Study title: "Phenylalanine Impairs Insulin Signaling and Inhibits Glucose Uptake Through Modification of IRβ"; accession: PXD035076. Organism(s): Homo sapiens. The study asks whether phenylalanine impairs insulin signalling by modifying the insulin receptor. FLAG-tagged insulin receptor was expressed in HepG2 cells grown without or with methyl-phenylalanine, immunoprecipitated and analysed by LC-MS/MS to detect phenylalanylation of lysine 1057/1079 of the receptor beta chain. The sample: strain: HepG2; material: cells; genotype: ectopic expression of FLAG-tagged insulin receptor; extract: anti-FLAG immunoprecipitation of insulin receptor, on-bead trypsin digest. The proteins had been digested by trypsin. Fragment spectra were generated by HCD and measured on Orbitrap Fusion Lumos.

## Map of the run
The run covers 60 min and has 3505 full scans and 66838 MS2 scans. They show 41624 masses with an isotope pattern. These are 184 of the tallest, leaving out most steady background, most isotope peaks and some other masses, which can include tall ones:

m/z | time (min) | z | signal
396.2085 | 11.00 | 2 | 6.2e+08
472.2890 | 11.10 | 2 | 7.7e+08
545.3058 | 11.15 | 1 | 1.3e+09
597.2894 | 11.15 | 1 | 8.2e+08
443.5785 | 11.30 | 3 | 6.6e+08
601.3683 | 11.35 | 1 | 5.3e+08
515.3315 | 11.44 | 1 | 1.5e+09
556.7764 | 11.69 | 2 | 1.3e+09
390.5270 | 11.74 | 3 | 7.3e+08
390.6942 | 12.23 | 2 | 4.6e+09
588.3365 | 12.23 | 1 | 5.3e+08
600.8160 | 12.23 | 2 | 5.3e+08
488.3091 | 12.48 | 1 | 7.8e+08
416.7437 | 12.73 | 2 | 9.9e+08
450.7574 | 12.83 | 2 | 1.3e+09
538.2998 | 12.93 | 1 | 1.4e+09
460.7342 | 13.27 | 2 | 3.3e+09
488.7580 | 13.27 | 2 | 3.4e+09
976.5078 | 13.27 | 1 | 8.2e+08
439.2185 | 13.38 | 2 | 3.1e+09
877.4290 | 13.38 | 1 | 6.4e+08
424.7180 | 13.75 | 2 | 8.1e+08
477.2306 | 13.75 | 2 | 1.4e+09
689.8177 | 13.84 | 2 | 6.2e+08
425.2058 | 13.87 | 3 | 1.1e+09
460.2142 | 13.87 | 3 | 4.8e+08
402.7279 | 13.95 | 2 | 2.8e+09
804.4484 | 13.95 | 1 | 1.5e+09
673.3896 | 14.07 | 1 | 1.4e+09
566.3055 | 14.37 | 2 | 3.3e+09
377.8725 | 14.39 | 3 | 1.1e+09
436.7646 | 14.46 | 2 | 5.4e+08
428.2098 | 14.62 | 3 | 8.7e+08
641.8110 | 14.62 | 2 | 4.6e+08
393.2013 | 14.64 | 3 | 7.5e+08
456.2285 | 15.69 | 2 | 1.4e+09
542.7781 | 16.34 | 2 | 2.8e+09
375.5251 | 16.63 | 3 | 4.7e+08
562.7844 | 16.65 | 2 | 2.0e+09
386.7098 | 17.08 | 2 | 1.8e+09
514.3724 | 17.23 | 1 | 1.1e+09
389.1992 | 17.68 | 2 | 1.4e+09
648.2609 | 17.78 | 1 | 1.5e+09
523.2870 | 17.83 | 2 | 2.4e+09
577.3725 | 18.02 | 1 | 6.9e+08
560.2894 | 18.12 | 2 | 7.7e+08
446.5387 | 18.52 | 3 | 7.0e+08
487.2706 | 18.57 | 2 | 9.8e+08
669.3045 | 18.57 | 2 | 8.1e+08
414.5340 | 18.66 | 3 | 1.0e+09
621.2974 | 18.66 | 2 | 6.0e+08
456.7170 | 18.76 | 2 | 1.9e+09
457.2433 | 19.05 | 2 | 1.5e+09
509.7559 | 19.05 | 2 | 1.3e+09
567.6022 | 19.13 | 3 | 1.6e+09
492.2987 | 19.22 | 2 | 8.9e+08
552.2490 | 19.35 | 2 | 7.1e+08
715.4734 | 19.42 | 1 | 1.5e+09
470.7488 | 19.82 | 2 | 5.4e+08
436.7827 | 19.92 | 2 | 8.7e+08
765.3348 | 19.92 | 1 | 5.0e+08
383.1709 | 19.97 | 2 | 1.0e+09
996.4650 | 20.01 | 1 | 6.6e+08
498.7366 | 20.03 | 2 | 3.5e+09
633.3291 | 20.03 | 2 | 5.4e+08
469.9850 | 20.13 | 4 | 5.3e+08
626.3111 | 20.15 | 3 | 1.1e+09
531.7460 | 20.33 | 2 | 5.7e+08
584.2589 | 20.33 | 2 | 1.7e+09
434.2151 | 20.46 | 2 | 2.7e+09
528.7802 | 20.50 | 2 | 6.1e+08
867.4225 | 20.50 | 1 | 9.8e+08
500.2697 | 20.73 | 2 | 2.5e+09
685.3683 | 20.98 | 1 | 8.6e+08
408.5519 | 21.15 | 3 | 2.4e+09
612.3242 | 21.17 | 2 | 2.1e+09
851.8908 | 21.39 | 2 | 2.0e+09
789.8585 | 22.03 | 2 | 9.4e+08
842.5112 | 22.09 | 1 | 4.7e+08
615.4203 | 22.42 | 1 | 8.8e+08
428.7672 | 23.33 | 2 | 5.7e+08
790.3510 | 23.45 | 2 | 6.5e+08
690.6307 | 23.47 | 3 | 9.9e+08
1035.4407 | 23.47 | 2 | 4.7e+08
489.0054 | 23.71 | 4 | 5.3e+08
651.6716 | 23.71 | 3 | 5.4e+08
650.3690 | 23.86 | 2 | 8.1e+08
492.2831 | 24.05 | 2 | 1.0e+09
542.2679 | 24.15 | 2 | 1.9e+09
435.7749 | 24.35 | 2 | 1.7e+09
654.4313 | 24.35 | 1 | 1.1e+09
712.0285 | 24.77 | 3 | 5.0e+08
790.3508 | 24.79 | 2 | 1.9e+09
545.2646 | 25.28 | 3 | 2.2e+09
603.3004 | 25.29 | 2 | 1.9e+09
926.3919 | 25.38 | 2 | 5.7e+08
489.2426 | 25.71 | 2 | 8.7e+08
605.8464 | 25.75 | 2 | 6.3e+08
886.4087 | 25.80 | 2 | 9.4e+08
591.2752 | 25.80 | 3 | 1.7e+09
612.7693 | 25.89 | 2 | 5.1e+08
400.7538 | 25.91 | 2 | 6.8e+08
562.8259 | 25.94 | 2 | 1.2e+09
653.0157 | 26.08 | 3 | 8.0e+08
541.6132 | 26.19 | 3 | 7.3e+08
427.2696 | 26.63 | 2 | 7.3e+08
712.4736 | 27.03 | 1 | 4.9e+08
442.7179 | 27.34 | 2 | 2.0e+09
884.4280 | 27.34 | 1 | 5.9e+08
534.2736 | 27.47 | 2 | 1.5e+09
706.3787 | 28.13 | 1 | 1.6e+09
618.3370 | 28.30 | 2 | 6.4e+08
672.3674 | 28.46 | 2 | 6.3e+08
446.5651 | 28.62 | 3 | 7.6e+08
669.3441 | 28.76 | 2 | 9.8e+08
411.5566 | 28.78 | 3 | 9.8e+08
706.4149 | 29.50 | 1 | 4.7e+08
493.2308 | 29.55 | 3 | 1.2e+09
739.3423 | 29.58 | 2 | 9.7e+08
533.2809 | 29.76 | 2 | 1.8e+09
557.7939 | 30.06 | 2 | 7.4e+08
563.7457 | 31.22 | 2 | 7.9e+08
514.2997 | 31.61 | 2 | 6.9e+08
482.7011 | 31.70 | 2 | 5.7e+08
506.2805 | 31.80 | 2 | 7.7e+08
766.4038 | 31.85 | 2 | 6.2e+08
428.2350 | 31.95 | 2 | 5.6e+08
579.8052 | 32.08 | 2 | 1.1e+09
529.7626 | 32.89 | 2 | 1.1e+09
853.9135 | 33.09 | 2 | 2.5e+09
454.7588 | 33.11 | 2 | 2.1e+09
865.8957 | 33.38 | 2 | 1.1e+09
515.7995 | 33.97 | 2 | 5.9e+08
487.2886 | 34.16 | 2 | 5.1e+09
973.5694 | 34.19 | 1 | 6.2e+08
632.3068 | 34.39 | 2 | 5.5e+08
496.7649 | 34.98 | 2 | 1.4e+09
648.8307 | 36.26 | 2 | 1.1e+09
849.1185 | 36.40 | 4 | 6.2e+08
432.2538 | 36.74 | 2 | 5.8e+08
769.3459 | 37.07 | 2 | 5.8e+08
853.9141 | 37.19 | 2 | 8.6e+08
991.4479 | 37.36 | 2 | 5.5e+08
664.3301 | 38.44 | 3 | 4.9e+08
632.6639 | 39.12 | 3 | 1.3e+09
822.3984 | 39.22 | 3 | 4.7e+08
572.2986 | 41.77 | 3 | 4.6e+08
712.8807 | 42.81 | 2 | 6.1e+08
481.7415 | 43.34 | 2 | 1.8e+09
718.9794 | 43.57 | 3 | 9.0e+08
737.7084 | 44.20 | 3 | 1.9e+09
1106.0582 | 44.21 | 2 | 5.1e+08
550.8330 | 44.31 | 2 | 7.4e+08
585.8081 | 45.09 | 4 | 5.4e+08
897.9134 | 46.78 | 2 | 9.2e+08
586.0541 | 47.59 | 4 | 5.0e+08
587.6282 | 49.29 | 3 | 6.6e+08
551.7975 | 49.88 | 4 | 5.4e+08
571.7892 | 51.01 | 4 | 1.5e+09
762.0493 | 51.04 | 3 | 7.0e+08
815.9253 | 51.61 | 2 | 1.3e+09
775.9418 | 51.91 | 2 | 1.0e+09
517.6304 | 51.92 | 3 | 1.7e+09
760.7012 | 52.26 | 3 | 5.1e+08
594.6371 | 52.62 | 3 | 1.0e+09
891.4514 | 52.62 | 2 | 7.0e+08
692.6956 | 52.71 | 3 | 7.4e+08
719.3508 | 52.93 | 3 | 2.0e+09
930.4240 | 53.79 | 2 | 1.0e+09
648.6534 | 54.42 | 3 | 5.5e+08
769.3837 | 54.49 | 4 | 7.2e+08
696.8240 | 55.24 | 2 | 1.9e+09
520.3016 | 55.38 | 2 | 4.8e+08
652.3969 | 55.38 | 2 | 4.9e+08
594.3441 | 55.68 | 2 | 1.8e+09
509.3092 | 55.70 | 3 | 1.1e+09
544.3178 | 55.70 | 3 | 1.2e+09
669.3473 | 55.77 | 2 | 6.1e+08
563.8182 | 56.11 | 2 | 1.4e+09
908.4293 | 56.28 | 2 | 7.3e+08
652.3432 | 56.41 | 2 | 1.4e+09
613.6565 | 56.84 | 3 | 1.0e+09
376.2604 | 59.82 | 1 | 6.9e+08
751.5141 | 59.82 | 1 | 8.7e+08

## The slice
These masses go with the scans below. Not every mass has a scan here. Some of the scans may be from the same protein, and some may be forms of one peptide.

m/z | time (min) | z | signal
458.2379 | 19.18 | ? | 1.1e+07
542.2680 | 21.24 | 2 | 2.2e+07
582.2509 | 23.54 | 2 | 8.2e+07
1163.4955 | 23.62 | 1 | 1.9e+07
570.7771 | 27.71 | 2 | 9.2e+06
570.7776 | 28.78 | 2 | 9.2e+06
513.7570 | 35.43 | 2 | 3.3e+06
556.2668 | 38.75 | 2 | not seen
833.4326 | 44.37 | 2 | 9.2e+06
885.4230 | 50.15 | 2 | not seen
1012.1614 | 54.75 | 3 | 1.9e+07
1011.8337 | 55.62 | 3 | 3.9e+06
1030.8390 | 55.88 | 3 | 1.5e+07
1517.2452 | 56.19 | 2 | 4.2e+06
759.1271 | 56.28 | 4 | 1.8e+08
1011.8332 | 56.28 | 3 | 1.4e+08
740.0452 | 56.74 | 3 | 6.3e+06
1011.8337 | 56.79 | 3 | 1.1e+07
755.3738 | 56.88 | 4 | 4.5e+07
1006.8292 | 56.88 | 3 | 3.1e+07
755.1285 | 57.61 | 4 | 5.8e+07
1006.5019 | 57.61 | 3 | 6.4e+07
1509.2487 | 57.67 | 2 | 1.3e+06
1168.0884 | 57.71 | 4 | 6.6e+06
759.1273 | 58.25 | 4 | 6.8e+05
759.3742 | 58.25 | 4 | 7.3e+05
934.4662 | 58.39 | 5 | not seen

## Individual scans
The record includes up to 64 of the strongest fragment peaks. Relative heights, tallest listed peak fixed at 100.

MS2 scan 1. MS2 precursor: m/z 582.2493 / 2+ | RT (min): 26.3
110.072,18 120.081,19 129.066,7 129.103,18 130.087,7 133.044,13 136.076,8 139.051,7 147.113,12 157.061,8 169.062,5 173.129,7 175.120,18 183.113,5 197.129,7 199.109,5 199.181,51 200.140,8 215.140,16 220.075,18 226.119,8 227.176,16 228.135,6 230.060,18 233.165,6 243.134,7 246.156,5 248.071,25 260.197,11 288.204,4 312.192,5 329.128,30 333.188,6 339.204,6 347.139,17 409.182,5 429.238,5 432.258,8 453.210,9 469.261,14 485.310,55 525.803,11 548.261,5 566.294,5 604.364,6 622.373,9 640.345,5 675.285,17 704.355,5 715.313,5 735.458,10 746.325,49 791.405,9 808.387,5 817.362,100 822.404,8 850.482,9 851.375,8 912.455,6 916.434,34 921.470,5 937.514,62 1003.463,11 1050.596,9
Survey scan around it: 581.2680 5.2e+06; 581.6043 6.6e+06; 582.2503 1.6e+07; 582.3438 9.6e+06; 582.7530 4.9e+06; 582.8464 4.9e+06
Proposed peptide: C[+57.0215]SVAAY[+79.9663]VSAR
Posterior probability: 99%
Competing matches: none close
Source protein: Insulin receptor (INSR, P06213)
Interpreted peaks: a1 at 133.044, immonium Y at 136.076, y1 at 175.120, a2 at 220.075, b2-H2O at 230.060, y2 at 246.156, b2 at 248.071, b3-H2O at 329.128, y3 at 333.188, b3 at 347.139, y7^2 at 409.182, y4 at 432.258, y5 at 675.285, y6 at 746.325, y7 at 817.362, y8 at 916.434, y9 at 1003.463

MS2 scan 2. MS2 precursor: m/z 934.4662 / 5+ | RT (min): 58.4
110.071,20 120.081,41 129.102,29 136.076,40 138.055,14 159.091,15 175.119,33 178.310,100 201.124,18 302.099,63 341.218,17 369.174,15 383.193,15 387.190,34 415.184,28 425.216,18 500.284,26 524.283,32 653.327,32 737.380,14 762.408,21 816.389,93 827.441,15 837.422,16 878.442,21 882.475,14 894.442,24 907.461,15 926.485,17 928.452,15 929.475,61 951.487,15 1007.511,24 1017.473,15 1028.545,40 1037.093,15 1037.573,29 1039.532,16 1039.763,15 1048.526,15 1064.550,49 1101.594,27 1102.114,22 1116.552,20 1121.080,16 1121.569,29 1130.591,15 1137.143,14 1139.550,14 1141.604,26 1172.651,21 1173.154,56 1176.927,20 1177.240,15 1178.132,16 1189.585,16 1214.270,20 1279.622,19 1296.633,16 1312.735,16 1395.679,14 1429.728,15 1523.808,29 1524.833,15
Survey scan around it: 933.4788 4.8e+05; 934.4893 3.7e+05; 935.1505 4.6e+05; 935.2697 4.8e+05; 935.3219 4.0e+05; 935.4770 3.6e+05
Proposed peptide: ADDIVGPVTHEIFENNVVHLM[+15.9949]WQEPKEPN[+0.9840]GLIVLYEVSYR at M+1
Posterior probability: 90%
Competing matches: none close
Source protein: Insulin receptor (INSR, P06213)
Interpreted peaks: immonium H at 110.071, immonium F at 120.081, immonium Y at 136.076, immonium W at 159.091, y1 at 175.119, b3 at 302.099, internal PN[+0.9840]GL at 383.193, a4 at 387.190, b4 at 415.184, y3 at 425.216, y4 at 524.283, y5 at 653.327, y13^2 at 762.408, y6 at 816.389, y15-NH3^2 at 882.475, y7 at 929.475, y8 at 1028.545, b24^2 at 1395.679, y13 at 1523.808

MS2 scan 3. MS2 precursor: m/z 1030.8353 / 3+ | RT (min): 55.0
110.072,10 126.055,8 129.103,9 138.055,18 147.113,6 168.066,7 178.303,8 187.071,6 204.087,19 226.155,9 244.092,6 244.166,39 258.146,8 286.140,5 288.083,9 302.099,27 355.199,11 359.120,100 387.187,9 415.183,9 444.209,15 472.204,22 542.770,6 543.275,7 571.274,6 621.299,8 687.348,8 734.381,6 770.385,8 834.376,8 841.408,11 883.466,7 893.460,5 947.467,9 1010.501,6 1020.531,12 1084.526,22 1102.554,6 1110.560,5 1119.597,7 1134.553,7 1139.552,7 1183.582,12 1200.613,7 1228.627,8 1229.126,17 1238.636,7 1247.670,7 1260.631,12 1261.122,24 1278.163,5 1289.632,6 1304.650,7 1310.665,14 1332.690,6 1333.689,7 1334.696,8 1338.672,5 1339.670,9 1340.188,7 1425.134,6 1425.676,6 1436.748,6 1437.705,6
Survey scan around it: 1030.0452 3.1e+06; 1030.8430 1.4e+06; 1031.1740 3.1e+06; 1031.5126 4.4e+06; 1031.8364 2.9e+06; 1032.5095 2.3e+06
Proposed peptide: unidentified

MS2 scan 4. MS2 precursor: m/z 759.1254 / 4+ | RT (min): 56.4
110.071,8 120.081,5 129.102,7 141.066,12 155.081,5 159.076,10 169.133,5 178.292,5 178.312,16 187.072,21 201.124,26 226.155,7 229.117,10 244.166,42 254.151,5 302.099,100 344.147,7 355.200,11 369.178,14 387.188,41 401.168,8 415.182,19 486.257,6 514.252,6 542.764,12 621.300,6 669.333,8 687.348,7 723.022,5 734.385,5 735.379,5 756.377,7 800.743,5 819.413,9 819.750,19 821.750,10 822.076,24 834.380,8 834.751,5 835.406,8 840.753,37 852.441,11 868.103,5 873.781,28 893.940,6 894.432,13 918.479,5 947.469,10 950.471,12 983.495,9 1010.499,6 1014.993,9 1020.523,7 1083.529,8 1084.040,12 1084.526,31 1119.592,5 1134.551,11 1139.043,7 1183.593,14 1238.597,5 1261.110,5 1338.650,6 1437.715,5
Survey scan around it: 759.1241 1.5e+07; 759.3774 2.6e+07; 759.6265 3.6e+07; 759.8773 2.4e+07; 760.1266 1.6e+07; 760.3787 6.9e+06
Proposed peptide: ADDIVGPVTHEIFENNVVHLM[+15.9949]WQEPK
Posterior probability: 99%
Competing matches: none close
Source protein: Insulin receptor (INSR, P06213)
Interpreted peaks: immonium H at 110.071, immonium F at 120.081, y1-H2O at 129.102, internal GP at 155.081, a2 at 159.076, b2 at 187.072, internal VT at 201.124, y2-H2O at 226.155, internal DI at 229.117, y2 at 244.166, internal VGP at 254.151, b3 at 302.099, internal DDI at 344.147, y3-H2O at 355.200, a4 at 387.188, b4 at 415.182, a5 at 486.257, b5 at 514.252, y8^2 at 542.764, y5-H2O at 669.333, y5 at 687.348, y18^3 at 756.377, y20^3 at 821.750, y6 at 834.380, y21^3 at 840.753, y22^3 at 873.781, y14^2 at 893.940, y15-CH4SO^2 at 918.479, y7 at 947.469, y15^2 at 950.471, y16^2 at 1014.993, y8-CH4SO at 1020.523, y17^2 at 1083.529, y17^2+i at 1084.040, y8 at 1084.526, y9-CH4SO at 1119.592, b11 at 1134.551, y9 at 1183.593

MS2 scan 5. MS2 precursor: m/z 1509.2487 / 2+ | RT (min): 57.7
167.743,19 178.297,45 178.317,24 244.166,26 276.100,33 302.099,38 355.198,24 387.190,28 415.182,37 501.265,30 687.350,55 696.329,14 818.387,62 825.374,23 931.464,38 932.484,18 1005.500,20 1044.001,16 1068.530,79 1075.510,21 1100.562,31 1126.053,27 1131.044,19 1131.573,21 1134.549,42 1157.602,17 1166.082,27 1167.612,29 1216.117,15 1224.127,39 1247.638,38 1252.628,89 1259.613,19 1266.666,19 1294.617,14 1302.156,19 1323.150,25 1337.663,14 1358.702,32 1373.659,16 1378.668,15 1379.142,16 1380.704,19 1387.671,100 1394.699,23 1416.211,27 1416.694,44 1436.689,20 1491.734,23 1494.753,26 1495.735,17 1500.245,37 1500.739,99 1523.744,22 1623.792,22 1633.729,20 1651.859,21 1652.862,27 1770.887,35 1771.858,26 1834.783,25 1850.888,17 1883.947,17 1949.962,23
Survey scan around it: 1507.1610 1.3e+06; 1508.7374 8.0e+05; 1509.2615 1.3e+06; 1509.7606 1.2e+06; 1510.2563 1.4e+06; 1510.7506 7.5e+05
Relative to scan 4, this peptide measures about 15.99 Da lighter. Shared peaks include scan 4's b3, b4, b11, y2 and y5. Shifted by that mass, divided by the ion's charge: scan 4's y6 to 818.387, y7 to 931.464, y8 to 1068.530, y9 to 1167.612, y17^2 to 1075.510.
Proposed peptide: ADDIVGPVTHEIFENNVVHLMWQEPK
Posterior probability: 99%
Competing matches: none close
Source protein: Insulin receptor (INSR, P06213)
Interpreted peaks: y2 at 244.166, b3 at 302.099, y3-H2O at 355.198, a4 at 387.190, b4 at 415.182, y4 at 501.265, y5 at 687.350, y6 at 818.387, y7 at 931.464, b10 at 1005.500, b19^2 at 1044.001, y8 at 1068.530, y17^2 at 1075.510, b20^2 at 1100.562, y18^2 at 1126.053, b11 at 1134.549, b21^2 at 1166.082, y9 at 1167.612, y20^2 at 1224.127, b12 at 1247.638, y21^2 at 1252.628, y10 at 1266.666, y22^2 at 1302.156, b23^2 at 1323.150, y23^2 at 1358.702, b24-H2O^2 at 1378.668, b24-NH3^2 at 1379.142, y11 at 1380.704, b24^2 at 1387.671, b13 at 1394.699, y24^2 at 1416.211, y12 at 1494.753, a14 at 1495.735, parent-H2O^2 at 1500.245, parent-NH3^2 at 1500.739, b14 at 1523.744, y13 at 1623.792, y14 at 1770.887, b17 at 1850.888, y15 at 1883.947, b18 at 1949.962

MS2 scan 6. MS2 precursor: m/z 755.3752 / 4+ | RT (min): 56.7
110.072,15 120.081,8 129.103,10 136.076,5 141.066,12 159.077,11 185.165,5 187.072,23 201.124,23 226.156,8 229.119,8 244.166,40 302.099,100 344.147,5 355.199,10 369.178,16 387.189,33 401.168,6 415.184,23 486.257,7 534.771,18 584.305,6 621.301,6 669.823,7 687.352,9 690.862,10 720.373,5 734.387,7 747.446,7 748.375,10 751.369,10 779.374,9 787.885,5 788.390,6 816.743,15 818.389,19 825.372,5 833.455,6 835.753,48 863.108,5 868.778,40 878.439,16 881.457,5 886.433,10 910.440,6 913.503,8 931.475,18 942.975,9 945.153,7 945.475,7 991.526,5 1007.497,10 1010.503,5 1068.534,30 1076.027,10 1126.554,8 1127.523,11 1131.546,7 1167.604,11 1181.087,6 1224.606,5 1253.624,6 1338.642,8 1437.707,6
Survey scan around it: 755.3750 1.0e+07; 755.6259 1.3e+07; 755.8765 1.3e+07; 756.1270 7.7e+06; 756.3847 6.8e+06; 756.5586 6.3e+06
Relative to scan 5, this peptide measures about 0.99 Da heavier. Shared peaks include scan 5's b3, b4, y2, y5, y6, y7, y8 and y9. Shifted by that mass, divided by the ion's charge: that scan's y17^2 to 1076.027, y18^2 to 1126.554, y20^2 to 1224.606.
Proposed peptide: ADDIVGPVTHEIFEN[+0.9840]NVVHLMWQEPK
Posterior probability: 90%
Competing matches: ADDIVGPVTHEIFENN[+0.9840]VVHLMWQEPK - 10%
Same sequence; the site is what is uncertain.
Source protein: Insulin receptor (INSR, P06213)
Interpreted peaks (top candidate): immonium H at 110.072, immonium F at 120.081, y1-H2O at 129.103, a2 at 159.077, b2 at 187.072, internal VT at 201.124, y2-H2O at 226.156, internal DI at 229.119, y2 at 244.166, b3 at 302.099, internal DDI at 344.147, y3-H2O at 355.199, a4 at 387.189, b4 at 415.184, y8^2 at 534.771, y9^2 at 584.305, y5 at 687.352, y11^2 at 690.862, y12^2 at 748.375, y18^3 at 751.369, y20^3 at 816.743, y6 at 818.389, y21^3 at 835.753, y22^3 at 868.778, y14^2 at 886.433, y7 at 931.475, y15^2 at 942.975, y16^2 at 1007.497, y8 at 1068.534, y17^2 at 1076.027, y18^2 at 1126.554, y9 at 1167.604, y20^2 at 1224.606

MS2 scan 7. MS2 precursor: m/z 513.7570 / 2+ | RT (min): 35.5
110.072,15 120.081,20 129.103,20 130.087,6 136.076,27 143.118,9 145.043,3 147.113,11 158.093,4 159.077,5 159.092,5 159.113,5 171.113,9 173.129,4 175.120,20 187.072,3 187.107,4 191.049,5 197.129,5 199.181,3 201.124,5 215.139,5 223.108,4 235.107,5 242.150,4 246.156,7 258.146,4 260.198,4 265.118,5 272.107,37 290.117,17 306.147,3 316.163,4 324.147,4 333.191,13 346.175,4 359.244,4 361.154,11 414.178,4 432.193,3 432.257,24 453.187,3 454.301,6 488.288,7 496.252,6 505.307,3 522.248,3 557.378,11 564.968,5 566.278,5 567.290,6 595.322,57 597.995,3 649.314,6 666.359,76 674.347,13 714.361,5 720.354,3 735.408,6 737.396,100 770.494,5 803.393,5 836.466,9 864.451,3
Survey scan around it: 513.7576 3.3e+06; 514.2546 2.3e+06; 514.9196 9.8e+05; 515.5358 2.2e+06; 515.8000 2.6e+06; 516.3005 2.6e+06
Relative to scan 1, the neutral mass is about 136.98 Da lighter. Shared peaks include scan 1's y1, y2, y3 and y4.
Proposed peptide: CSVAAYVSAR
Posterior probability: 99%
Competing matches: none close
Source protein: Insulin receptor (INSR, P06213)
Interpreted peaks: immonium Y at 136.076, internal VA-CO at 143.118, y1-NH3 at 158.093, internal SA at 159.077, internal SV-CO at 159.113, internal VA at 171.113, y1 at 175.120, internal SV at 187.107, b2 at 191.049, internal AY at 235.107, internal VAA at 242.150, y2 at 246.156, internal SVA at 258.146, b3-H2O at 272.107, b3 at 290.117, internal AAY at 306.147, y3-NH3 at 316.163, y3 at 333.191, b4 at 361.154, b5-H2O at 414.178, b5 at 432.193, y4 at 432.257, y5 at 595.322, y6 at 666.359, y7 at 737.396, y8 at 836.466

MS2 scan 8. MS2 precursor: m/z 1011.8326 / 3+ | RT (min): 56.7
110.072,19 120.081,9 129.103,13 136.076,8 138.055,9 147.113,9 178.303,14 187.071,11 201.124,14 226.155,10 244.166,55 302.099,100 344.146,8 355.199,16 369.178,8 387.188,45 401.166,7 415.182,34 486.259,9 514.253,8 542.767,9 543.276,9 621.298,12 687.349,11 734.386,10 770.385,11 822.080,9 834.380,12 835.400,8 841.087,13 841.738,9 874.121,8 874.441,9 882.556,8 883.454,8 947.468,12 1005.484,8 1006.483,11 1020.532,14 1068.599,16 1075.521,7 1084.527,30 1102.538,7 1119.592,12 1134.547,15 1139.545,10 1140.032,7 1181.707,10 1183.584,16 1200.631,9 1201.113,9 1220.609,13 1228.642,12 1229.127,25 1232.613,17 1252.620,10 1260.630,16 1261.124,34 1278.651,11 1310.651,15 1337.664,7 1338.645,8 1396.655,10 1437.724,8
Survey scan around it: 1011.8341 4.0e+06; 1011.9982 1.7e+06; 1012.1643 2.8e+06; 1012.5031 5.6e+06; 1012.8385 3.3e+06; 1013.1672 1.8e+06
Same neutral mass as scan 4, at another charge and at about the same time. The peaks in common include scan 4's b11, y2, y5, y6, y7, y8, y8^2 and y9.
Proposed peptide: ADDIVGPVTHEIFENNVVHLM[+15.9949]WQEPK
Posterior probability: 99%
Competing matches: none close
Source protein: Insulin receptor (INSR, P06213)
Interpreted peaks: immonium H at 110.072, immonium F at 120.081, y1-H2O at 129.103, y1 at 147.113, b2 at 187.071, internal VT at 201.124, y2-H2O at 226.155, y2 at 244.166, b3 at 302.099, internal DDI at 344.146, y3-H2O at 355.199, a4 at 387.188, b4 at 415.182, a5 at 486.259, b5 at 514.253, y8^2 at 542.767, y5 at 687.349, y6-CH4SO at 770.385, y6 at 834.380, y7 at 947.468, y16-NH3^2 at 1006.483, y8-CH4SO at 1020.532, y8 at 1084.527, y9-CH4SO at 1119.592, b11 at 1134.547, y9 at 1183.584, y21^2 at 1260.630, y21^2+i at 1261.124

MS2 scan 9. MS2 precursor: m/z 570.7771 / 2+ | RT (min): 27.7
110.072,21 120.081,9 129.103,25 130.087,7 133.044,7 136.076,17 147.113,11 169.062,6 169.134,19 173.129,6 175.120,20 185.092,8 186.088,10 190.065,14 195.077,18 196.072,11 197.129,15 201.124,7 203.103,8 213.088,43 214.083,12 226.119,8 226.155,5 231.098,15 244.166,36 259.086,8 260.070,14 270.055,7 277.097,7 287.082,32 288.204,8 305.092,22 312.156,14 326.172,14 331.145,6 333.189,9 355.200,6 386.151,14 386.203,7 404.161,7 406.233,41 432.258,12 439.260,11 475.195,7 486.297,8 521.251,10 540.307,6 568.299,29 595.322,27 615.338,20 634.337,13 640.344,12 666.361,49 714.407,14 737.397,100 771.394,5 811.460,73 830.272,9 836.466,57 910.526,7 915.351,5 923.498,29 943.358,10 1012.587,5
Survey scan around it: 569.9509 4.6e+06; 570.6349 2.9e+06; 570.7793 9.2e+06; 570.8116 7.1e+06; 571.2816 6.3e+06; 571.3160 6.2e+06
Against scan 7, this peptide measures about 114.04 Da heavier. Shared peaks include that scan's y1, y3, y4, y5, y6, y7 and y8. Moved by the same mass: scan 7's b2 to 305.092, b3 to 404.161, b4 to 475.195.
Proposed peptide: [+57.0215]-C[+57.0215]SVAAYVSAR
Posterior probability: 90%
Competing matches: none close
Source protein: Insulin receptor (INSR, P06213)
Interpreted peaks: immonium C(cam) at 133.044, immonium Y at 136.076, y1 at 175.120, a1 at 190.065, a2 at 277.097, b2-H2O at 287.082, b2 at 305.092, y3 at 333.189, b3-H2O at 386.151, b3 at 404.161, y4 at 432.258, b4 at 475.195, y5 at 595.322, y6 at 666.361, y7 at 737.397, y8 at 836.466, y9 at 923.498

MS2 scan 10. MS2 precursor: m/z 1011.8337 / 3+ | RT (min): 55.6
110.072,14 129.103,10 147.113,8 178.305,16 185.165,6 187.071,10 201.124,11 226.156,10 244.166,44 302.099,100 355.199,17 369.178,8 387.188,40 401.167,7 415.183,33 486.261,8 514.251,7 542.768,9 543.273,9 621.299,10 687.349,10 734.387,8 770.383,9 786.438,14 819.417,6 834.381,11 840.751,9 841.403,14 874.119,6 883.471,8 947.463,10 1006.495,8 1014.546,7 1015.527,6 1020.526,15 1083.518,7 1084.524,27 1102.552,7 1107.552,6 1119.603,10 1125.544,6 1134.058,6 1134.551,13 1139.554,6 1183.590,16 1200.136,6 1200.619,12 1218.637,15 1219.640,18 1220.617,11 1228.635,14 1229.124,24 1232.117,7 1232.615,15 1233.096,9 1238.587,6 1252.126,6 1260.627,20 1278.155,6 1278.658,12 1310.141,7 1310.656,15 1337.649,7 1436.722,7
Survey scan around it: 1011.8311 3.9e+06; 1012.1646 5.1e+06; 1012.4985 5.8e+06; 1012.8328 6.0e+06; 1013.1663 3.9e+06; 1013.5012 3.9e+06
The same precursor as scan 8. Shared peaks include scan 8's y2, y5, y6, y7, y8, y8^2, y9 and y21^2.
Proposed peptide: ADDIVGPVTHEIFENNVVHLM[+15.9949]WQEPK
Posterior probability: 99%
Competing matches: none close
Source protein: Insulin receptor (INSR, P06213)
Interpreted peaks: immonium H at 110.072, y1-H2O at 129.103, y1 at 147.113, b2 at 187.071, internal VT at 201.124, y2-H2O at 226.156, y2 at 244.166, b3 at 302.099, y3-H2O at 355.199, a4 at 387.188, b4 at 415.183, b5 at 514.251, y8^2 at 542.768, y8^2+i at 543.273, y5 at 687.349, y6-CH4SO at 770.383, y6 at 834.381, y7-CH4SO at 883.471, y7 at 947.463, y16-NH3^2 at 1006.495, y8-CH4SO at 1020.526, y17^2 at 1083.518, y8 at 1084.524, y9-CH4SO at 1119.603, y18-NH3^2 at 1125.544, y18^2 at 1134.058, b11 at 1134.551, y9 at 1183.590, y20^2 at 1232.117, y20^2+i at 1232.615, y21-NH3^2 at 1252.126, y21^2 at 1260.627, y22-CH4SO^2 at 1278.155, y22-CH4SO^2+i at 1278.658, y22^2 at 1310.141

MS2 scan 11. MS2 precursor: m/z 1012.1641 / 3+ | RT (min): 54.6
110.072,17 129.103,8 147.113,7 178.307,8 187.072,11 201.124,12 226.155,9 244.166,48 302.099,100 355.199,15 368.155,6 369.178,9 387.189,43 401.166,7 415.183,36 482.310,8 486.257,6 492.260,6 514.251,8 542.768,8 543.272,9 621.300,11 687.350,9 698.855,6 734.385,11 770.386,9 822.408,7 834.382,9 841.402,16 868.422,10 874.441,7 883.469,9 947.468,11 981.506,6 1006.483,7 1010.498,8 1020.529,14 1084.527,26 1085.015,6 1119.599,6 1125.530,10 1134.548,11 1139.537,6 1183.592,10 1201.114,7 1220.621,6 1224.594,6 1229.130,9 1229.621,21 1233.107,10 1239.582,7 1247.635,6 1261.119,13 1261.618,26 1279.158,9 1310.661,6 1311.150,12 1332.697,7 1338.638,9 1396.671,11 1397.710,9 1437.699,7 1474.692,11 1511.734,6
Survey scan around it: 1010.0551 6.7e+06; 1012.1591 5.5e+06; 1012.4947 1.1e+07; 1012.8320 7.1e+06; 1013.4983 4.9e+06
Against scan 10, this peptide measures about 0.99 Da heavier. Recurring here: scan 10's y1, y2, y5, y6, y7, y8, y8^2 and y9. Moved by the same mass, divided by the ion's charge: that scan's y21^2 to 1261.119, y22^2 to 1310.661.
Proposed peptide: ADDIVGPVTHEIFEN[+0.9840]NVVHLM[+15.9949]WQEPK
Posterior probability: 70%
Competing matches: ADDIVGPVTHEIFENN[+0.9840]VVHLM[+15.9949]WQEPK - 25%
Same sequence; the site is what is uncertain.
Source protein: Insulin receptor (INSR, P06213)
Interpreted peaks (top candidate): immonium H at 110.072, y1-H2O at 129.103, y1 at 147.113, b2 at 187.072, internal VT at 201.124, y2-H2O at 226.155, y2 at 244.166, b3 at 302.099, y3-H2O at 355.199, internal THE at 368.155, a4 at 387.189, b4 at 415.183, a5 at 486.257, b5 at 514.251, y8^2 at 542.768, y8^2+i at 543.272, y5 at 687.350, y11^2 at 698.855, y6-CH4SO at 770.386, y6 at 834.382, y7-CH4SO at 883.469, y7 at 947.468, parent-NH3^3 at 1006.483, y8-CH4SO at 1020.529, y8 at 1084.527, y9-CH4SO at 1119.599, y18-H2O^2 at 1125.530, b11 at 1134.548, y9 at 1183.592, b12-H2O at 1229.621, b12 at 1247.635, y21^2 at 1261.119, y21^2+i at 1261.618, y22^2 at 1310.661, y12 at 1511.734

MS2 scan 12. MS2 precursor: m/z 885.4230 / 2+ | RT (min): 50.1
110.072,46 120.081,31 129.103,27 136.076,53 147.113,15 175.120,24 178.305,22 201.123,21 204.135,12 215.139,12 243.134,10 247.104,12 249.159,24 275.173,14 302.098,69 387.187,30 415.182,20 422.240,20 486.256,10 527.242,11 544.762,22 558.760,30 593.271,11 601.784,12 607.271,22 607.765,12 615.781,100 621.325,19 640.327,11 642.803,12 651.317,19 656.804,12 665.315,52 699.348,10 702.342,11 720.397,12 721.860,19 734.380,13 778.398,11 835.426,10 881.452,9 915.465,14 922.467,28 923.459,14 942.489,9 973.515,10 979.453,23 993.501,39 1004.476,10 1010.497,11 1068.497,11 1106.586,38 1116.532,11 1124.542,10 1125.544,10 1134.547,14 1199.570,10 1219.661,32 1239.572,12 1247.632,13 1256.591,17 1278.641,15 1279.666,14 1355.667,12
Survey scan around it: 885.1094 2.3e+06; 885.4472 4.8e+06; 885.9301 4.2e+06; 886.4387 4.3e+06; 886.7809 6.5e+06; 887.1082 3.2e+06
Relative to scan 5, the neutral mass is about 1247.65 Da lighter. Shared peaks include scan 5's b3, b4, b11 and b12. Shifted by that mass: scan 5's y12 to 247.104 (y2 here).
Proposed peptide: ADDIVGPVTHEIFENN
Posterior probability: 90%
Competing matches: none close
Source protein: Insulin receptor (INSR, P06213)
Interpreted peaks: immonium H at 110.072, immonium F at 120.081, y2 at 247.104, b3 at 302.098, a4 at 387.187, b4 at 415.182, b11-H2O at 1116.532, b11 at 1134.547, y10 at 1199.570, y11-NH3 at 1239.572, b12 at 1247.632, y11 at 1256.591, y12 at 1355.667

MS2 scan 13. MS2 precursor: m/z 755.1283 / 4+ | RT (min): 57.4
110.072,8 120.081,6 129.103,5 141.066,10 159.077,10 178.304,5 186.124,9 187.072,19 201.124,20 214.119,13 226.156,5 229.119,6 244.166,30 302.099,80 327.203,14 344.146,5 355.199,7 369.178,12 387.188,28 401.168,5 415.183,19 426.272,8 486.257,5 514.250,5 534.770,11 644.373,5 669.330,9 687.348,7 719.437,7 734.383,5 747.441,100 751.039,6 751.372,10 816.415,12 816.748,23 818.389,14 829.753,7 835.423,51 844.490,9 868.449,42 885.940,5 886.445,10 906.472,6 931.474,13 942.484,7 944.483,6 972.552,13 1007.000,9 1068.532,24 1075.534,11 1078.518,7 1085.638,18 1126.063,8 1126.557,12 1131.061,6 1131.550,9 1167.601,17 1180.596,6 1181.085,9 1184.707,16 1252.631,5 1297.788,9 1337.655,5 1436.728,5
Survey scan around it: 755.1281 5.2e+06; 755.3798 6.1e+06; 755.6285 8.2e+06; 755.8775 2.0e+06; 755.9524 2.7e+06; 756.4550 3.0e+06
Same neutral mass as scan 5, at another charge and at about the same time. Shared peaks include scan 5's y5, y6, y7, y8, y9, y17^2, y18^2 and y21^2.
Proposed peptide: ADDIVGPVTHEIFENNVVHLMWQEPK
Posterior probability: 99%
Competing matches: none close
Source protein: Insulin receptor (INSR, P06213)
Interpreted peaks: immonium H at 110.072, immonium F at 120.081, y1-H2O at 129.103, a2 at 159.077, b2 at 187.072, internal VT at 201.124, y2-H2O at 226.156, internal DI at 229.119, y2 at 244.166, b3 at 302.099, internal DDI at 344.146, y3-H2O at 355.199, a4 at 387.188, b4 at 415.183, a5 at 486.257, b5 at 514.250, y8^2 at 534.770, y5-H2O at 669.330, y5 at 687.348, y18^3 at 751.039, y18^3+i at 751.372, y20^3 at 816.415, y20^3+i at 816.748, y6 at 818.389, y21^3 at 835.423, b9 at 868.449, y14^2 at 885.940, y14^2+i at 886.445, y7 at 931.474, y15^2 at 942.484, y24^3 at 944.483, y16^2 at 1007.000, y8 at 1068.532, y17^2 at 1075.534, y18^2 at 1126.063, y18^2+i at 1126.557, y9 at 1167.601, y21^2 at 1252.631
Probable co-eluting peptide: NVIVLQTVLQEVR, 2+, precursor 755.95. Ions: b2 at 214.119, b3 at 327.203, b4 at 426.272, y5 at 644.373, y7 at 844.490, y8 at 972.552, y9 at 1085.638, y10 at 1184.707, y11 at 1297.788

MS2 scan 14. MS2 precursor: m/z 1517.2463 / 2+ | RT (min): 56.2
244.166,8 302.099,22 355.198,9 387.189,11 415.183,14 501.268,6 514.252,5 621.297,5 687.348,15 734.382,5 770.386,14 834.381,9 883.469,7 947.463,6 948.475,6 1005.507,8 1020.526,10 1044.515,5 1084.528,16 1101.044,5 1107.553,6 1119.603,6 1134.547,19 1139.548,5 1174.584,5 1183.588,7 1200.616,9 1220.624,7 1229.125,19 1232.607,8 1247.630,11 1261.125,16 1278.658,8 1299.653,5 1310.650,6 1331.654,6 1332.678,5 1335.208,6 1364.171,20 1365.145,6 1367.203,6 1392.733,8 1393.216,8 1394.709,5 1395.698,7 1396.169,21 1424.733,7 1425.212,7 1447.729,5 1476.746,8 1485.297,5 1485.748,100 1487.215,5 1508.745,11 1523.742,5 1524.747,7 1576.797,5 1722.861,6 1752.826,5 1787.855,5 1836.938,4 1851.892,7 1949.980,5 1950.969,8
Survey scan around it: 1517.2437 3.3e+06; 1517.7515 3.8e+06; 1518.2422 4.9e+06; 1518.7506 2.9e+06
Same neutral mass as scan 10, in a different charge state. The peaks in common include that scan's b5, b11, y2, y5, y6, y7, y8 and y9.
Proposed peptide: ADDIVGPVTHEIFENNVVHLM[+15.9949]WQEPK
Posterior probability: 99%
Competing matches: none close
Source protein: Insulin receptor (INSR, P06213)
Interpreted peaks: y2 at 244.166, b3 at 302.099, y3-H2O at 355.198, a4 at 387.189, b4 at 415.183, y4 at 501.268, b5 at 514.252, y5 at 687.348, y6-CH4SO at 770.386, y6 at 834.381, y7-CH4SO at 883.469, y7 at 947.463, y7+i at 948.475, b10 at 1005.507, y8-CH4SO at 1020.526, y8 at 1084.528, y9-CH4SO at 1119.603, b11 at 1134.547, y19-H2O^2 at 1174.584, y9 at 1183.588, b12 at 1247.630, b13 at 1394.709, parent-NH3^2 at 1508.745, b14 at 1523.742, b14+i at 1524.747, y14-CH4SO at 1722.861, b18 at 1949.980, b18+i at 1950.969

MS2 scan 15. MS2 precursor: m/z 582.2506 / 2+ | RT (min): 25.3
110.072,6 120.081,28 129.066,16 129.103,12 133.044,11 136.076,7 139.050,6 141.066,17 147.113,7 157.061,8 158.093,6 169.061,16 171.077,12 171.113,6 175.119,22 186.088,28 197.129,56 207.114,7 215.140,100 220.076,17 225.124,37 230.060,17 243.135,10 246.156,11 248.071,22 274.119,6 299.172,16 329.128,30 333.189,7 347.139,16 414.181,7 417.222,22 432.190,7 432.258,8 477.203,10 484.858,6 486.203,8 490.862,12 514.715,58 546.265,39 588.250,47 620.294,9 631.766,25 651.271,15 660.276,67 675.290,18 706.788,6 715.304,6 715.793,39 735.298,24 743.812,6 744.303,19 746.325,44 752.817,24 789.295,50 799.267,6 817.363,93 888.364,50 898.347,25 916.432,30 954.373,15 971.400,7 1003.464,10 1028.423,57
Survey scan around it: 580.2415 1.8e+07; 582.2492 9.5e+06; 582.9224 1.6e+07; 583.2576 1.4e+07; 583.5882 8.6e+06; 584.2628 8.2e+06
Same precursor as scan 1. Recurring here: that scan's y2, y3, y4, y5, y6, y7, y8 and y9.
Proposed peptide: C[+57.0215]SVAAY[+79.9663]VSAR
Posterior probability: 99%
Competing matches: none close
Source protein: Insulin receptor (INSR, P06213)
Interpreted peaks: a1 at 133.044, immonium Y at 136.076, y1-NH3 at 158.093, y1 at 175.119, a2 at 220.076, b2-H2O at 230.060, y2 at 246.156, b2 at 248.071, b3-H2O at 329.128, y3 at 333.189, b3 at 347.139, y4 at 432.258, y5 at 675.290, y6 at 746.325, y7 at 817.363, y8 at 916.432, y9 at 1003.464

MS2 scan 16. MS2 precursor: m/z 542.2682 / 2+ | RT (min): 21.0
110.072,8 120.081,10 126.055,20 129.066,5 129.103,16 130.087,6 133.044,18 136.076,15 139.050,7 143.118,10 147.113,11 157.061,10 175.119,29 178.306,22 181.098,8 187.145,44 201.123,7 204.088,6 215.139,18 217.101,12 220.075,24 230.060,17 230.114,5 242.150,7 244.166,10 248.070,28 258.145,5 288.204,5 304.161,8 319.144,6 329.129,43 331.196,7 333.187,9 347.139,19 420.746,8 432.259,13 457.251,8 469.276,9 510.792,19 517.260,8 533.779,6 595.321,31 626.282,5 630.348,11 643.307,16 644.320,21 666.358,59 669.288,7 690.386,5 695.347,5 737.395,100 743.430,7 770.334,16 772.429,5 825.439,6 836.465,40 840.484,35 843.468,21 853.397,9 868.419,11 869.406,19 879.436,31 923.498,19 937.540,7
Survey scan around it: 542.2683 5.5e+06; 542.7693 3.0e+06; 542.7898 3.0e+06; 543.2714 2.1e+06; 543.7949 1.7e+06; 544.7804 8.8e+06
Compared with scan 9, the neutral mass is about 57.02 Da lighter. Shared peaks include scan 9's y1, y3, y4, y5, y6, y7, y8 and y9. Shifted by that mass: that scan's b2 to 248.070, b3 to 347.139.
Proposed peptide: C[+57.0215]SVAAYVSAR
Posterior probability: 99%
Competing matches: none close
Source protein: Insulin receptor (INSR, P06213)
Interpreted peaks: a1 at 133.044, immonium Y at 136.076, y1 at 175.119, a2 at 220.075, b2-H2O at 230.060, internal VAA at 242.150, b2 at 248.070, internal SVA at 258.145, a3 at 319.144, b3-H2O at 329.129, y3 at 333.187, b3 at 347.139, y4 at 432.259, y5 at 595.321, y6 at 666.358, y7 at 737.395, y8 at 836.465, y9 at 923.498
Probable co-eluting peptide: M[+15.9949]PPLIADSPK, 2+, precursor 542.79. Ions: y1 at 147.113, y2 at 244.166, y3 at 331.196, y5 at 517.260, y6 at 630.348, y7 at 743.430, y8 at 840.484, y9 at 937.540

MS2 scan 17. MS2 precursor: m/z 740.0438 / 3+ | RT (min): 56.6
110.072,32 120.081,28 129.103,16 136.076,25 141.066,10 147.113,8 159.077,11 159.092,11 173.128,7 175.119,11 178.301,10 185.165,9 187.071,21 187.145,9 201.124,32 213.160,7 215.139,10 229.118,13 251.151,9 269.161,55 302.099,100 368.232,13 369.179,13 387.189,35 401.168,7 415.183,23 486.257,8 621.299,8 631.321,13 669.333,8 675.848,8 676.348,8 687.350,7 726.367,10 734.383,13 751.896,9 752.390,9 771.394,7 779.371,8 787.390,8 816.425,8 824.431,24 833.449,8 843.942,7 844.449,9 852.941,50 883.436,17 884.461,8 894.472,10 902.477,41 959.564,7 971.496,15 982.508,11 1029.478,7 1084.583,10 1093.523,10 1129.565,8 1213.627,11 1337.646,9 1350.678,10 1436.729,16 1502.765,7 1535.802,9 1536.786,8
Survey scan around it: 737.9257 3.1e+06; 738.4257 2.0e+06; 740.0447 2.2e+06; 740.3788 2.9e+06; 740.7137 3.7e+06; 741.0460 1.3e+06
Relative to scan 5, this peptide measures about 799.37 Da lighter. The peaks in common include scan 5's b3 and b4. Shifted by that mass: scan 5's y8 to 269.161 (y2 here), y9 to 368.232 (y3 here), y13 to 824.431 (y7 here), y14 to 971.496 (y8 here), y15 to 1084.583 (y9 here).
Proposed peptide: ADDIVGPVTHEIFENNVVHL
Posterior probability: 99%
Competing matches: none close
Source protein: Insulin receptor (INSR, P06213)
Interpreted peaks: immonium H at 110.072, immonium F at 120.081, a2 at 159.077, internal VT-CO at 173.128, internal IV-CO at 185.165, b2 at 187.071, internal VT at 201.124, internal IV at 213.160, internal DI at 229.118, y2-H2O at 251.151, y2 at 269.161, b3 at 302.099, y3 at 368.232, a4 at 387.189, b4 at 415.183, y8^2 at 486.257, y11^2 at 675.848, y11^2+i at 676.348, y12^2 at 726.367, y7 at 824.431, y15-H2O^2 at 843.942, y15-H2O^2+i at 844.449, y15^2 at 852.941, y16^2 at 902.477, y8 at 971.496, y9 at 1084.583, y10 at 1213.627, y11 at 1350.678

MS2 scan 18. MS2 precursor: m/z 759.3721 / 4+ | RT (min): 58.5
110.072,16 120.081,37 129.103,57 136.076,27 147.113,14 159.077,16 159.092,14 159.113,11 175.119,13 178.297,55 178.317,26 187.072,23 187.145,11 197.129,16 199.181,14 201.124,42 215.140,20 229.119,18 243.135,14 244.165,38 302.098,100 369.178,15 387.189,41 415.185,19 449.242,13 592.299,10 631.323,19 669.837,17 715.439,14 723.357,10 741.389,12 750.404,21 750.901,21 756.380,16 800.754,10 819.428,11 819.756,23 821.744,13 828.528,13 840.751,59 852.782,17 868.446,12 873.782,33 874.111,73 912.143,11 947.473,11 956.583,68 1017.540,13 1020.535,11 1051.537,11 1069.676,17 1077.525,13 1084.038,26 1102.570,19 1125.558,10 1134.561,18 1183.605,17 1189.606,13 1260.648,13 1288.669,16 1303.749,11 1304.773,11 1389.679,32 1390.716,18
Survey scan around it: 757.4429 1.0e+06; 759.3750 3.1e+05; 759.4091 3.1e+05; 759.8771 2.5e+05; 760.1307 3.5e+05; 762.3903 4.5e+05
Proposed peptide: ADDIVGPVTHEIFENN[+0.9840]VVHLM[+15.9949]WQEPK
Posterior probability: 45%
Competing matches: ADDIVGPVTHEIFEN[+0.9840]NVVHLM[+15.9949]WQEPK - 45%
Same sequence; the site is what is uncertain.
Source protein: Insulin receptor (INSR, P06213)
Interpreted peaks (top candidate): immonium H at 110.072, immonium F at 120.081, y1-H2O at 129.103, y1 at 147.113, a2 at 159.077, immonium W at 159.092, b2 at 187.072, y2 at 244.165, b3 at 302.098, a4 at 387.189, b4 at 415.185, y9^2 at 592.299, y12^2 at 756.380, b9 at 868.446, y22^3 at 874.111, y7 at 947.473, y8-CH4SO at 1020.535, y17^2 at 1084.038, y18-H2O^2 at 1125.558, b11 at 1134.561, y9 at 1183.605

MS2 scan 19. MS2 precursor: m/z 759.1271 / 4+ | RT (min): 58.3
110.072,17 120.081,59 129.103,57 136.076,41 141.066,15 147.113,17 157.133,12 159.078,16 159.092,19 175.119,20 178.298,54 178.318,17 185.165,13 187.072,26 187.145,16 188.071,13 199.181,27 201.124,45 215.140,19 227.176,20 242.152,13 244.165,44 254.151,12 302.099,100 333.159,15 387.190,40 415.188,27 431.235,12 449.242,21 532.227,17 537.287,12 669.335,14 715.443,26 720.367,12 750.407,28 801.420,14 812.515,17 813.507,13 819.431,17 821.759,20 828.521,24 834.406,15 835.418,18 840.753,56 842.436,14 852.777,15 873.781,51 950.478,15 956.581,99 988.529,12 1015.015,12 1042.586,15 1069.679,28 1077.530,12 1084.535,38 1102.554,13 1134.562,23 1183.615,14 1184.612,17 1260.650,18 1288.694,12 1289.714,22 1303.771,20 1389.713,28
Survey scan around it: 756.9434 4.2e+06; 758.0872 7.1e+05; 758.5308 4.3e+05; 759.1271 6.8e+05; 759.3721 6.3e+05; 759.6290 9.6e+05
The same neutral mass as scan 10, in a different charge state, but 3 min later. The peaks in common include that scan's b3, b4, b11, y1, y2, y8, y9 and y21^2.
Proposed peptide: ADDIVGPVTHEIFENNVVHLM[+15.9949]WQEPK
Posterior probability: 90%
Competing matches: none close
Source protein: Insulin receptor (INSR, P06213)
Interpreted peaks: immonium H at 110.072, immonium F at 120.081, y1-H2O at 129.103, y1 at 147.113, a2 at 159.078, immonium W at 159.092, b2 at 187.072, y2 at 244.165, internal VGP at 254.151, b3 at 302.099, a4 at 387.190, b4 at 415.188, y5-H2O at 669.335, y20^3 at 821.759, y21^3 at 840.753, y22^3 at 873.781, y15^2 at 950.478, y16^2 at 1015.015, y8 at 1084.535, b11 at 1134.562, y9 at 1183.615, y9+i at 1184.612, y21^2 at 1260.650
Probable co-eluting peptide: LTSFIGAIAIGDLVK, 2+, precursor 759.45. Ions: b2 at 215.140, b4 at 449.242, y7 at 715.443, y8 at 828.521, y10 at 956.581, y13 at 1303.771

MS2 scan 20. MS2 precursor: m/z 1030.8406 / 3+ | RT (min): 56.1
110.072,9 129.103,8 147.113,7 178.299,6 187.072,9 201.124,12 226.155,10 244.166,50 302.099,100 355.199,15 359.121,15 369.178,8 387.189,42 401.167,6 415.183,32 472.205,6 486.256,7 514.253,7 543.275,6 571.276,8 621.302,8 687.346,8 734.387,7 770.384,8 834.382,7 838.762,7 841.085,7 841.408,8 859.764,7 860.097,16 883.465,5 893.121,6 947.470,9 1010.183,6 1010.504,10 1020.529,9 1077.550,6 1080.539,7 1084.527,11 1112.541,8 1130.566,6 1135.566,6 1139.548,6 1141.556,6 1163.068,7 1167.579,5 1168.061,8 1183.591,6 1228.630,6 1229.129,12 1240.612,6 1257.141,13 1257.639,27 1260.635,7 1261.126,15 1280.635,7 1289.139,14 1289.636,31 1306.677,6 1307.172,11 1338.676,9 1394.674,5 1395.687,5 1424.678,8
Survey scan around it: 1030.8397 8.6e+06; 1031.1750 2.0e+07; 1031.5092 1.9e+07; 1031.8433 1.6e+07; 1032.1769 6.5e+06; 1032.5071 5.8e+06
Proposed peptide: ADDIVGPVTH[+57.0215]EIFENNVVHLM[+15.9949]WQEPK
Posterior probability: 25%
Competing matches: ADDIVGPVTHEIFE[+57.0215]NNVVHLM[+15.9949]WQEPK - 15%; ADDIVGPVTHE[+57.0215]IFENNVVHLM[+15.9949]WQEPK - 15%; ADDIVGPVTHEIFENNVVH[+57.0215]LM[+15.9949]WQEPK - 15%
Same sequence; the site is what is uncertain.
Source protein: Insulin receptor (INSR, P06213), if the peptide is right
Interpreted peaks (top candidate): immonium H at 110.072, y1-H2O at 129.103, y1 at 147.113, b2 at 187.072, internal VT at 201.124, y2-H2O at 226.155, y2 at 244.166, b3 at 302.099, y3-H2O at 355.199, a4 at 387.189, b4 at 415.183, a5 at 486.256, b5 at 514.253, a6 at 543.275, b6 at 571.276, internal PVTH[+57.0215]E at 621.302, y5 at 687.346, internal PVTH[+57.0215]EI at 734.387, y6-CH4SO at 770.384, y6 at 834.382, y7-CH4SO at 883.465, y7 at 947.470, y8-CH4SO at 1020.529, y8 at 1084.527, y9 at 1183.591, y20-CH4SO^2 at 1228.630, y20-CH4SO^2+i at 1229.129, y21-CH4SO^2 at 1257.141, y21-CH4SO^2+i at 1257.639, y20^2 at 1260.635, y20^2+i at 1261.126, y21-NH3^2 at 1280.635, y21^2 at 1289.139, y21^2+i at 1289.636, y22-CH4SO^2 at 1306.677, y22-CH4SO^2+i at 1307.172, y22^2 at 1338.676

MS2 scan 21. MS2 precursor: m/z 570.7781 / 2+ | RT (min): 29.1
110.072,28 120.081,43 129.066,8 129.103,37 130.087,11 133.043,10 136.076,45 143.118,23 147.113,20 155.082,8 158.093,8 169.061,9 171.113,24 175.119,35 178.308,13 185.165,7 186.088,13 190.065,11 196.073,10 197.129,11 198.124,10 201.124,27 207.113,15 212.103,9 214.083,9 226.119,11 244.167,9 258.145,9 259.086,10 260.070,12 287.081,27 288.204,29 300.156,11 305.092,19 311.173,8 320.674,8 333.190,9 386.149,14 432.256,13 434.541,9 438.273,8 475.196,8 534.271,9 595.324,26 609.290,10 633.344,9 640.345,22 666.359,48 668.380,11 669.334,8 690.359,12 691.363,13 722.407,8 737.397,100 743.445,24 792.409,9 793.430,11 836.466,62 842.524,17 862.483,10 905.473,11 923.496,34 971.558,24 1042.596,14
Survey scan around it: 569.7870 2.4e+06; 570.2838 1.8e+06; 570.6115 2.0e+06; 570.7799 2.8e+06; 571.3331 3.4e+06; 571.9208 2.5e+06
Same precursor as scan 9. Shared peaks include scan 9's y1, y3, y4, y5, y6, y7, y8 and y9.
Proposed peptide: [+57.0215]-C[+57.0215]SVAAYVSAR
Posterior probability: 90%
Competing matches: none close
Source protein: Insulin receptor (INSR, P06213)
Interpreted peaks: immonium C(cam) at 133.043, immonium Y at 136.076, internal VA-CO at 143.118, y1-NH3 at 158.093, internal VA at 171.113, y1 at 175.119, a1 at 190.065, internal SVA at 258.145, b2-H2O at 287.081, b2 at 305.092, y3 at 333.190, b3-H2O at 386.149, y4 at 432.256, b4 at 475.196, y5 at 595.324, y6 at 666.359, y7 at 737.397, y8 at 836.466, y9 at 923.496

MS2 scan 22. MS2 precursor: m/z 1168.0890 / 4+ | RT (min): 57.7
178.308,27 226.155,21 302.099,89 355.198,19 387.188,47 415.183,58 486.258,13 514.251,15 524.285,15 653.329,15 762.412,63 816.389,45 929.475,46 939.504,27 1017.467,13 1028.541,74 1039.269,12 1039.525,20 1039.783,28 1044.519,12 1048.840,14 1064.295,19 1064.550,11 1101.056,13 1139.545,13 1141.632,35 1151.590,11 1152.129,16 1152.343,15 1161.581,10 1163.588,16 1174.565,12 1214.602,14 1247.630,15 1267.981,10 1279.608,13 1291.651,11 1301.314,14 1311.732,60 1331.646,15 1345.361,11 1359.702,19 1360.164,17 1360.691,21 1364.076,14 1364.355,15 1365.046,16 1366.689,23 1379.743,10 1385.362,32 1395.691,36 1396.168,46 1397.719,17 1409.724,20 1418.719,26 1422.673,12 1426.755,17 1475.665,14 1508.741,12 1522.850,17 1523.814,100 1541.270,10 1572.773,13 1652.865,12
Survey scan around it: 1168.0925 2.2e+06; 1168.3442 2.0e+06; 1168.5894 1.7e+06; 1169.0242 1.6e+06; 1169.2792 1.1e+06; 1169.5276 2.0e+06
Proposed peptide: ADDIVGPVTHEIFENNVVHLM[+15.9949]WQEPKEPN[+0.9840]GLIVLYEVSYR at M+2
Posterior probability: 90%
Competing matches: none close
Source protein: Insulin receptor (INSR, P06213)
Interpreted peaks: internal PK at 226.155, b3 at 302.099, internal EPK at 355.198, a4 at 387.188, b4 at 415.183, a5 at 486.258, b5 at 514.251, y4 at 524.285, y5 at 653.329, y13^2 at 762.412, y6 at 816.389, y7 at 929.475, y16^2 at 939.504, y8 at 1028.541, b27^3 at 1048.840, y9 at 1141.632, parent-CH4SO^4 at 1151.590, b12 at 1247.630, y11 at 1311.732, y22^2 at 1359.702, y35^3 at 1385.362, y12-NH3 at 1409.724, y12 at 1426.755, y13 at 1523.814, b27^2 at 1572.773, y14 at 1652.865

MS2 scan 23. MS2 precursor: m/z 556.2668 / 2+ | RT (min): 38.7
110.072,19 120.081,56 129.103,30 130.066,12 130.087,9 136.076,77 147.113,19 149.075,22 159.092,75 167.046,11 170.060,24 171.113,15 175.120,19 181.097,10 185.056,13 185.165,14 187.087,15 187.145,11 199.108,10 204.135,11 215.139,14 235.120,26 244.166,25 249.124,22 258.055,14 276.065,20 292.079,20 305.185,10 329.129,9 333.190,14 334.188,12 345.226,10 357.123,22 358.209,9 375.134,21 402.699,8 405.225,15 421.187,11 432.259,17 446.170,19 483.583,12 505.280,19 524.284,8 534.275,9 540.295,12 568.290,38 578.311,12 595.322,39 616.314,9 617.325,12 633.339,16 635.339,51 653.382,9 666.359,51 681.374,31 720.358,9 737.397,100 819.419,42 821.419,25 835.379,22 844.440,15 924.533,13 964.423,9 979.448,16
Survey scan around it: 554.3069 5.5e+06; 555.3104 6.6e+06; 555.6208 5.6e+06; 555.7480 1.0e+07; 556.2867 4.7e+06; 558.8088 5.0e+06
Compared with scan 16, this peptide measures about 28.00 Da heavier. Shared peaks include scan 16's y1, y3, y4, y5, y6 and y7. Moved by the same mass: that scan's b2 to 276.065, b3 to 375.134.
Proposed peptide: [+27.9949]-C[+57.0215]SVAAYVSAR
Posterior probability: 90%
Competing matches: none close
Source protein: Insulin receptor (INSR, P06213)
Interpreted peaks: immonium Y at 136.076, y1 at 175.120, b2-H2O at 258.055, b2 at 276.065, y3 at 333.190, b3-H2O at 357.123, b3 at 375.134, y4 at 432.259, b4 at 446.170, y5 at 595.322, y6 at 666.359, y7 at 737.397

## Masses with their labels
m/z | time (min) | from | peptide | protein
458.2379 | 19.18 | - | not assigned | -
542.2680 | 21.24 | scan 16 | C[+57.0215]SVAAYVSAR | INSR
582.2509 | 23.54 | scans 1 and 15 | C[+57.0215]SVAAY[+79.9663]VSAR | INSR
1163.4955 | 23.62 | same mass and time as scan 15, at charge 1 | C[+57.0215]SVAAY[+79.9663]VSAR | INSR
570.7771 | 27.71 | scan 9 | [+57.0215]-C[+57.0215]SVAAYVSAR | INSR
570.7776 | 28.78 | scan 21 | [+57.0215]-C[+57.0215]SVAAYVSAR | INSR
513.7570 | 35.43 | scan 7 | CSVAAYVSAR | INSR
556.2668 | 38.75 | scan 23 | [+27.9949]-C[+57.0215]SVAAYVSAR | INSR
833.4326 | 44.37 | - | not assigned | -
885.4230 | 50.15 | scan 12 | ADDIVGPVTHEIFENN | INSR
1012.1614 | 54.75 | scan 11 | ADDIVGPVTHEIFEN[+0.9840]NVVHLM[+15.9949]WQEPK (site uncertain) | INSR
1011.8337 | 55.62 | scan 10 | ADDIVGPVTHEIFENNVVHLM[+15.9949]WQEPK | INSR
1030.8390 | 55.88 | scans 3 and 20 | ADDIVGPVTH[+57.0215]EIFENNVVHLM[+15.9949]WQEPK (only a guess) | INSR, if the peptide is right
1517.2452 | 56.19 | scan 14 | ADDIVGPVTHEIFENNVVHLM[+15.9949]WQEPK | INSR
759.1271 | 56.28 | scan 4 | ADDIVGPVTHEIFENNVVHLM[+15.9949]WQEPK | INSR
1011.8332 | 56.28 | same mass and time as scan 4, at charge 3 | ADDIVGPVTHEIFENNVVHLM[+15.9949]WQEPK | INSR
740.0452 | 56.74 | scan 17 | ADDIVGPVTHEIFENNVVHL | INSR
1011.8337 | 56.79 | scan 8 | ADDIVGPVTHEIFENNVVHLM[+15.9949]WQEPK | INSR
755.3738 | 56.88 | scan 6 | ADDIVGPVTHEIFEN[+0.9840]NVVHLMWQEPK (site uncertain) | INSR
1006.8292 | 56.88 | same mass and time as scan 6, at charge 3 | ADDIVGPVTHEIFEN[+0.9840]NVVHLMWQEPK (site uncertain) | INSR
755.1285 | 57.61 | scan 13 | ADDIVGPVTHEIFENNVVHLMWQEPK | INSR
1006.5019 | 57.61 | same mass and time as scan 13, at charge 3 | ADDIVGPVTHEIFENNVVHLMWQEPK | INSR
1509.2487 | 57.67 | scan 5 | ADDIVGPVTHEIFENNVVHLMWQEPK | INSR
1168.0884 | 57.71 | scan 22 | ADDIVGPVTHEIFENNVVHLM[+15.9949]WQEPKEPN[+0.9840]GLIVLYEVSYR at M+2 | INSR
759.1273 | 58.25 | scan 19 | ADDIVGPVTHEIFENNVVHLM[+15.9949]WQEPK | INSR
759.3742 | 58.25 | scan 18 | ADDIVGPVTHEIFENN[+0.9840]VVHLM[+15.9949]WQEPK (site uncertain) | INSR
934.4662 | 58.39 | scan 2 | ADDIVGPVTHEIFENNVVHLM[+15.9949]WQEPKEPN[+0.9840]GLIVLYEVSYR at M+1 | INSR

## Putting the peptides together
- Scans 1, 2, 4, 5, 6, 7, 8, 9, 10, 11, 12, 13, 14, 15, 16, 17, 18, 19, 21, 22 and 23: 5 peptides of Insulin receptor (INSR, P06213). These scans cover residues 834-843 and 850-889 of its 1382 residues. Scan 20 may belong here too.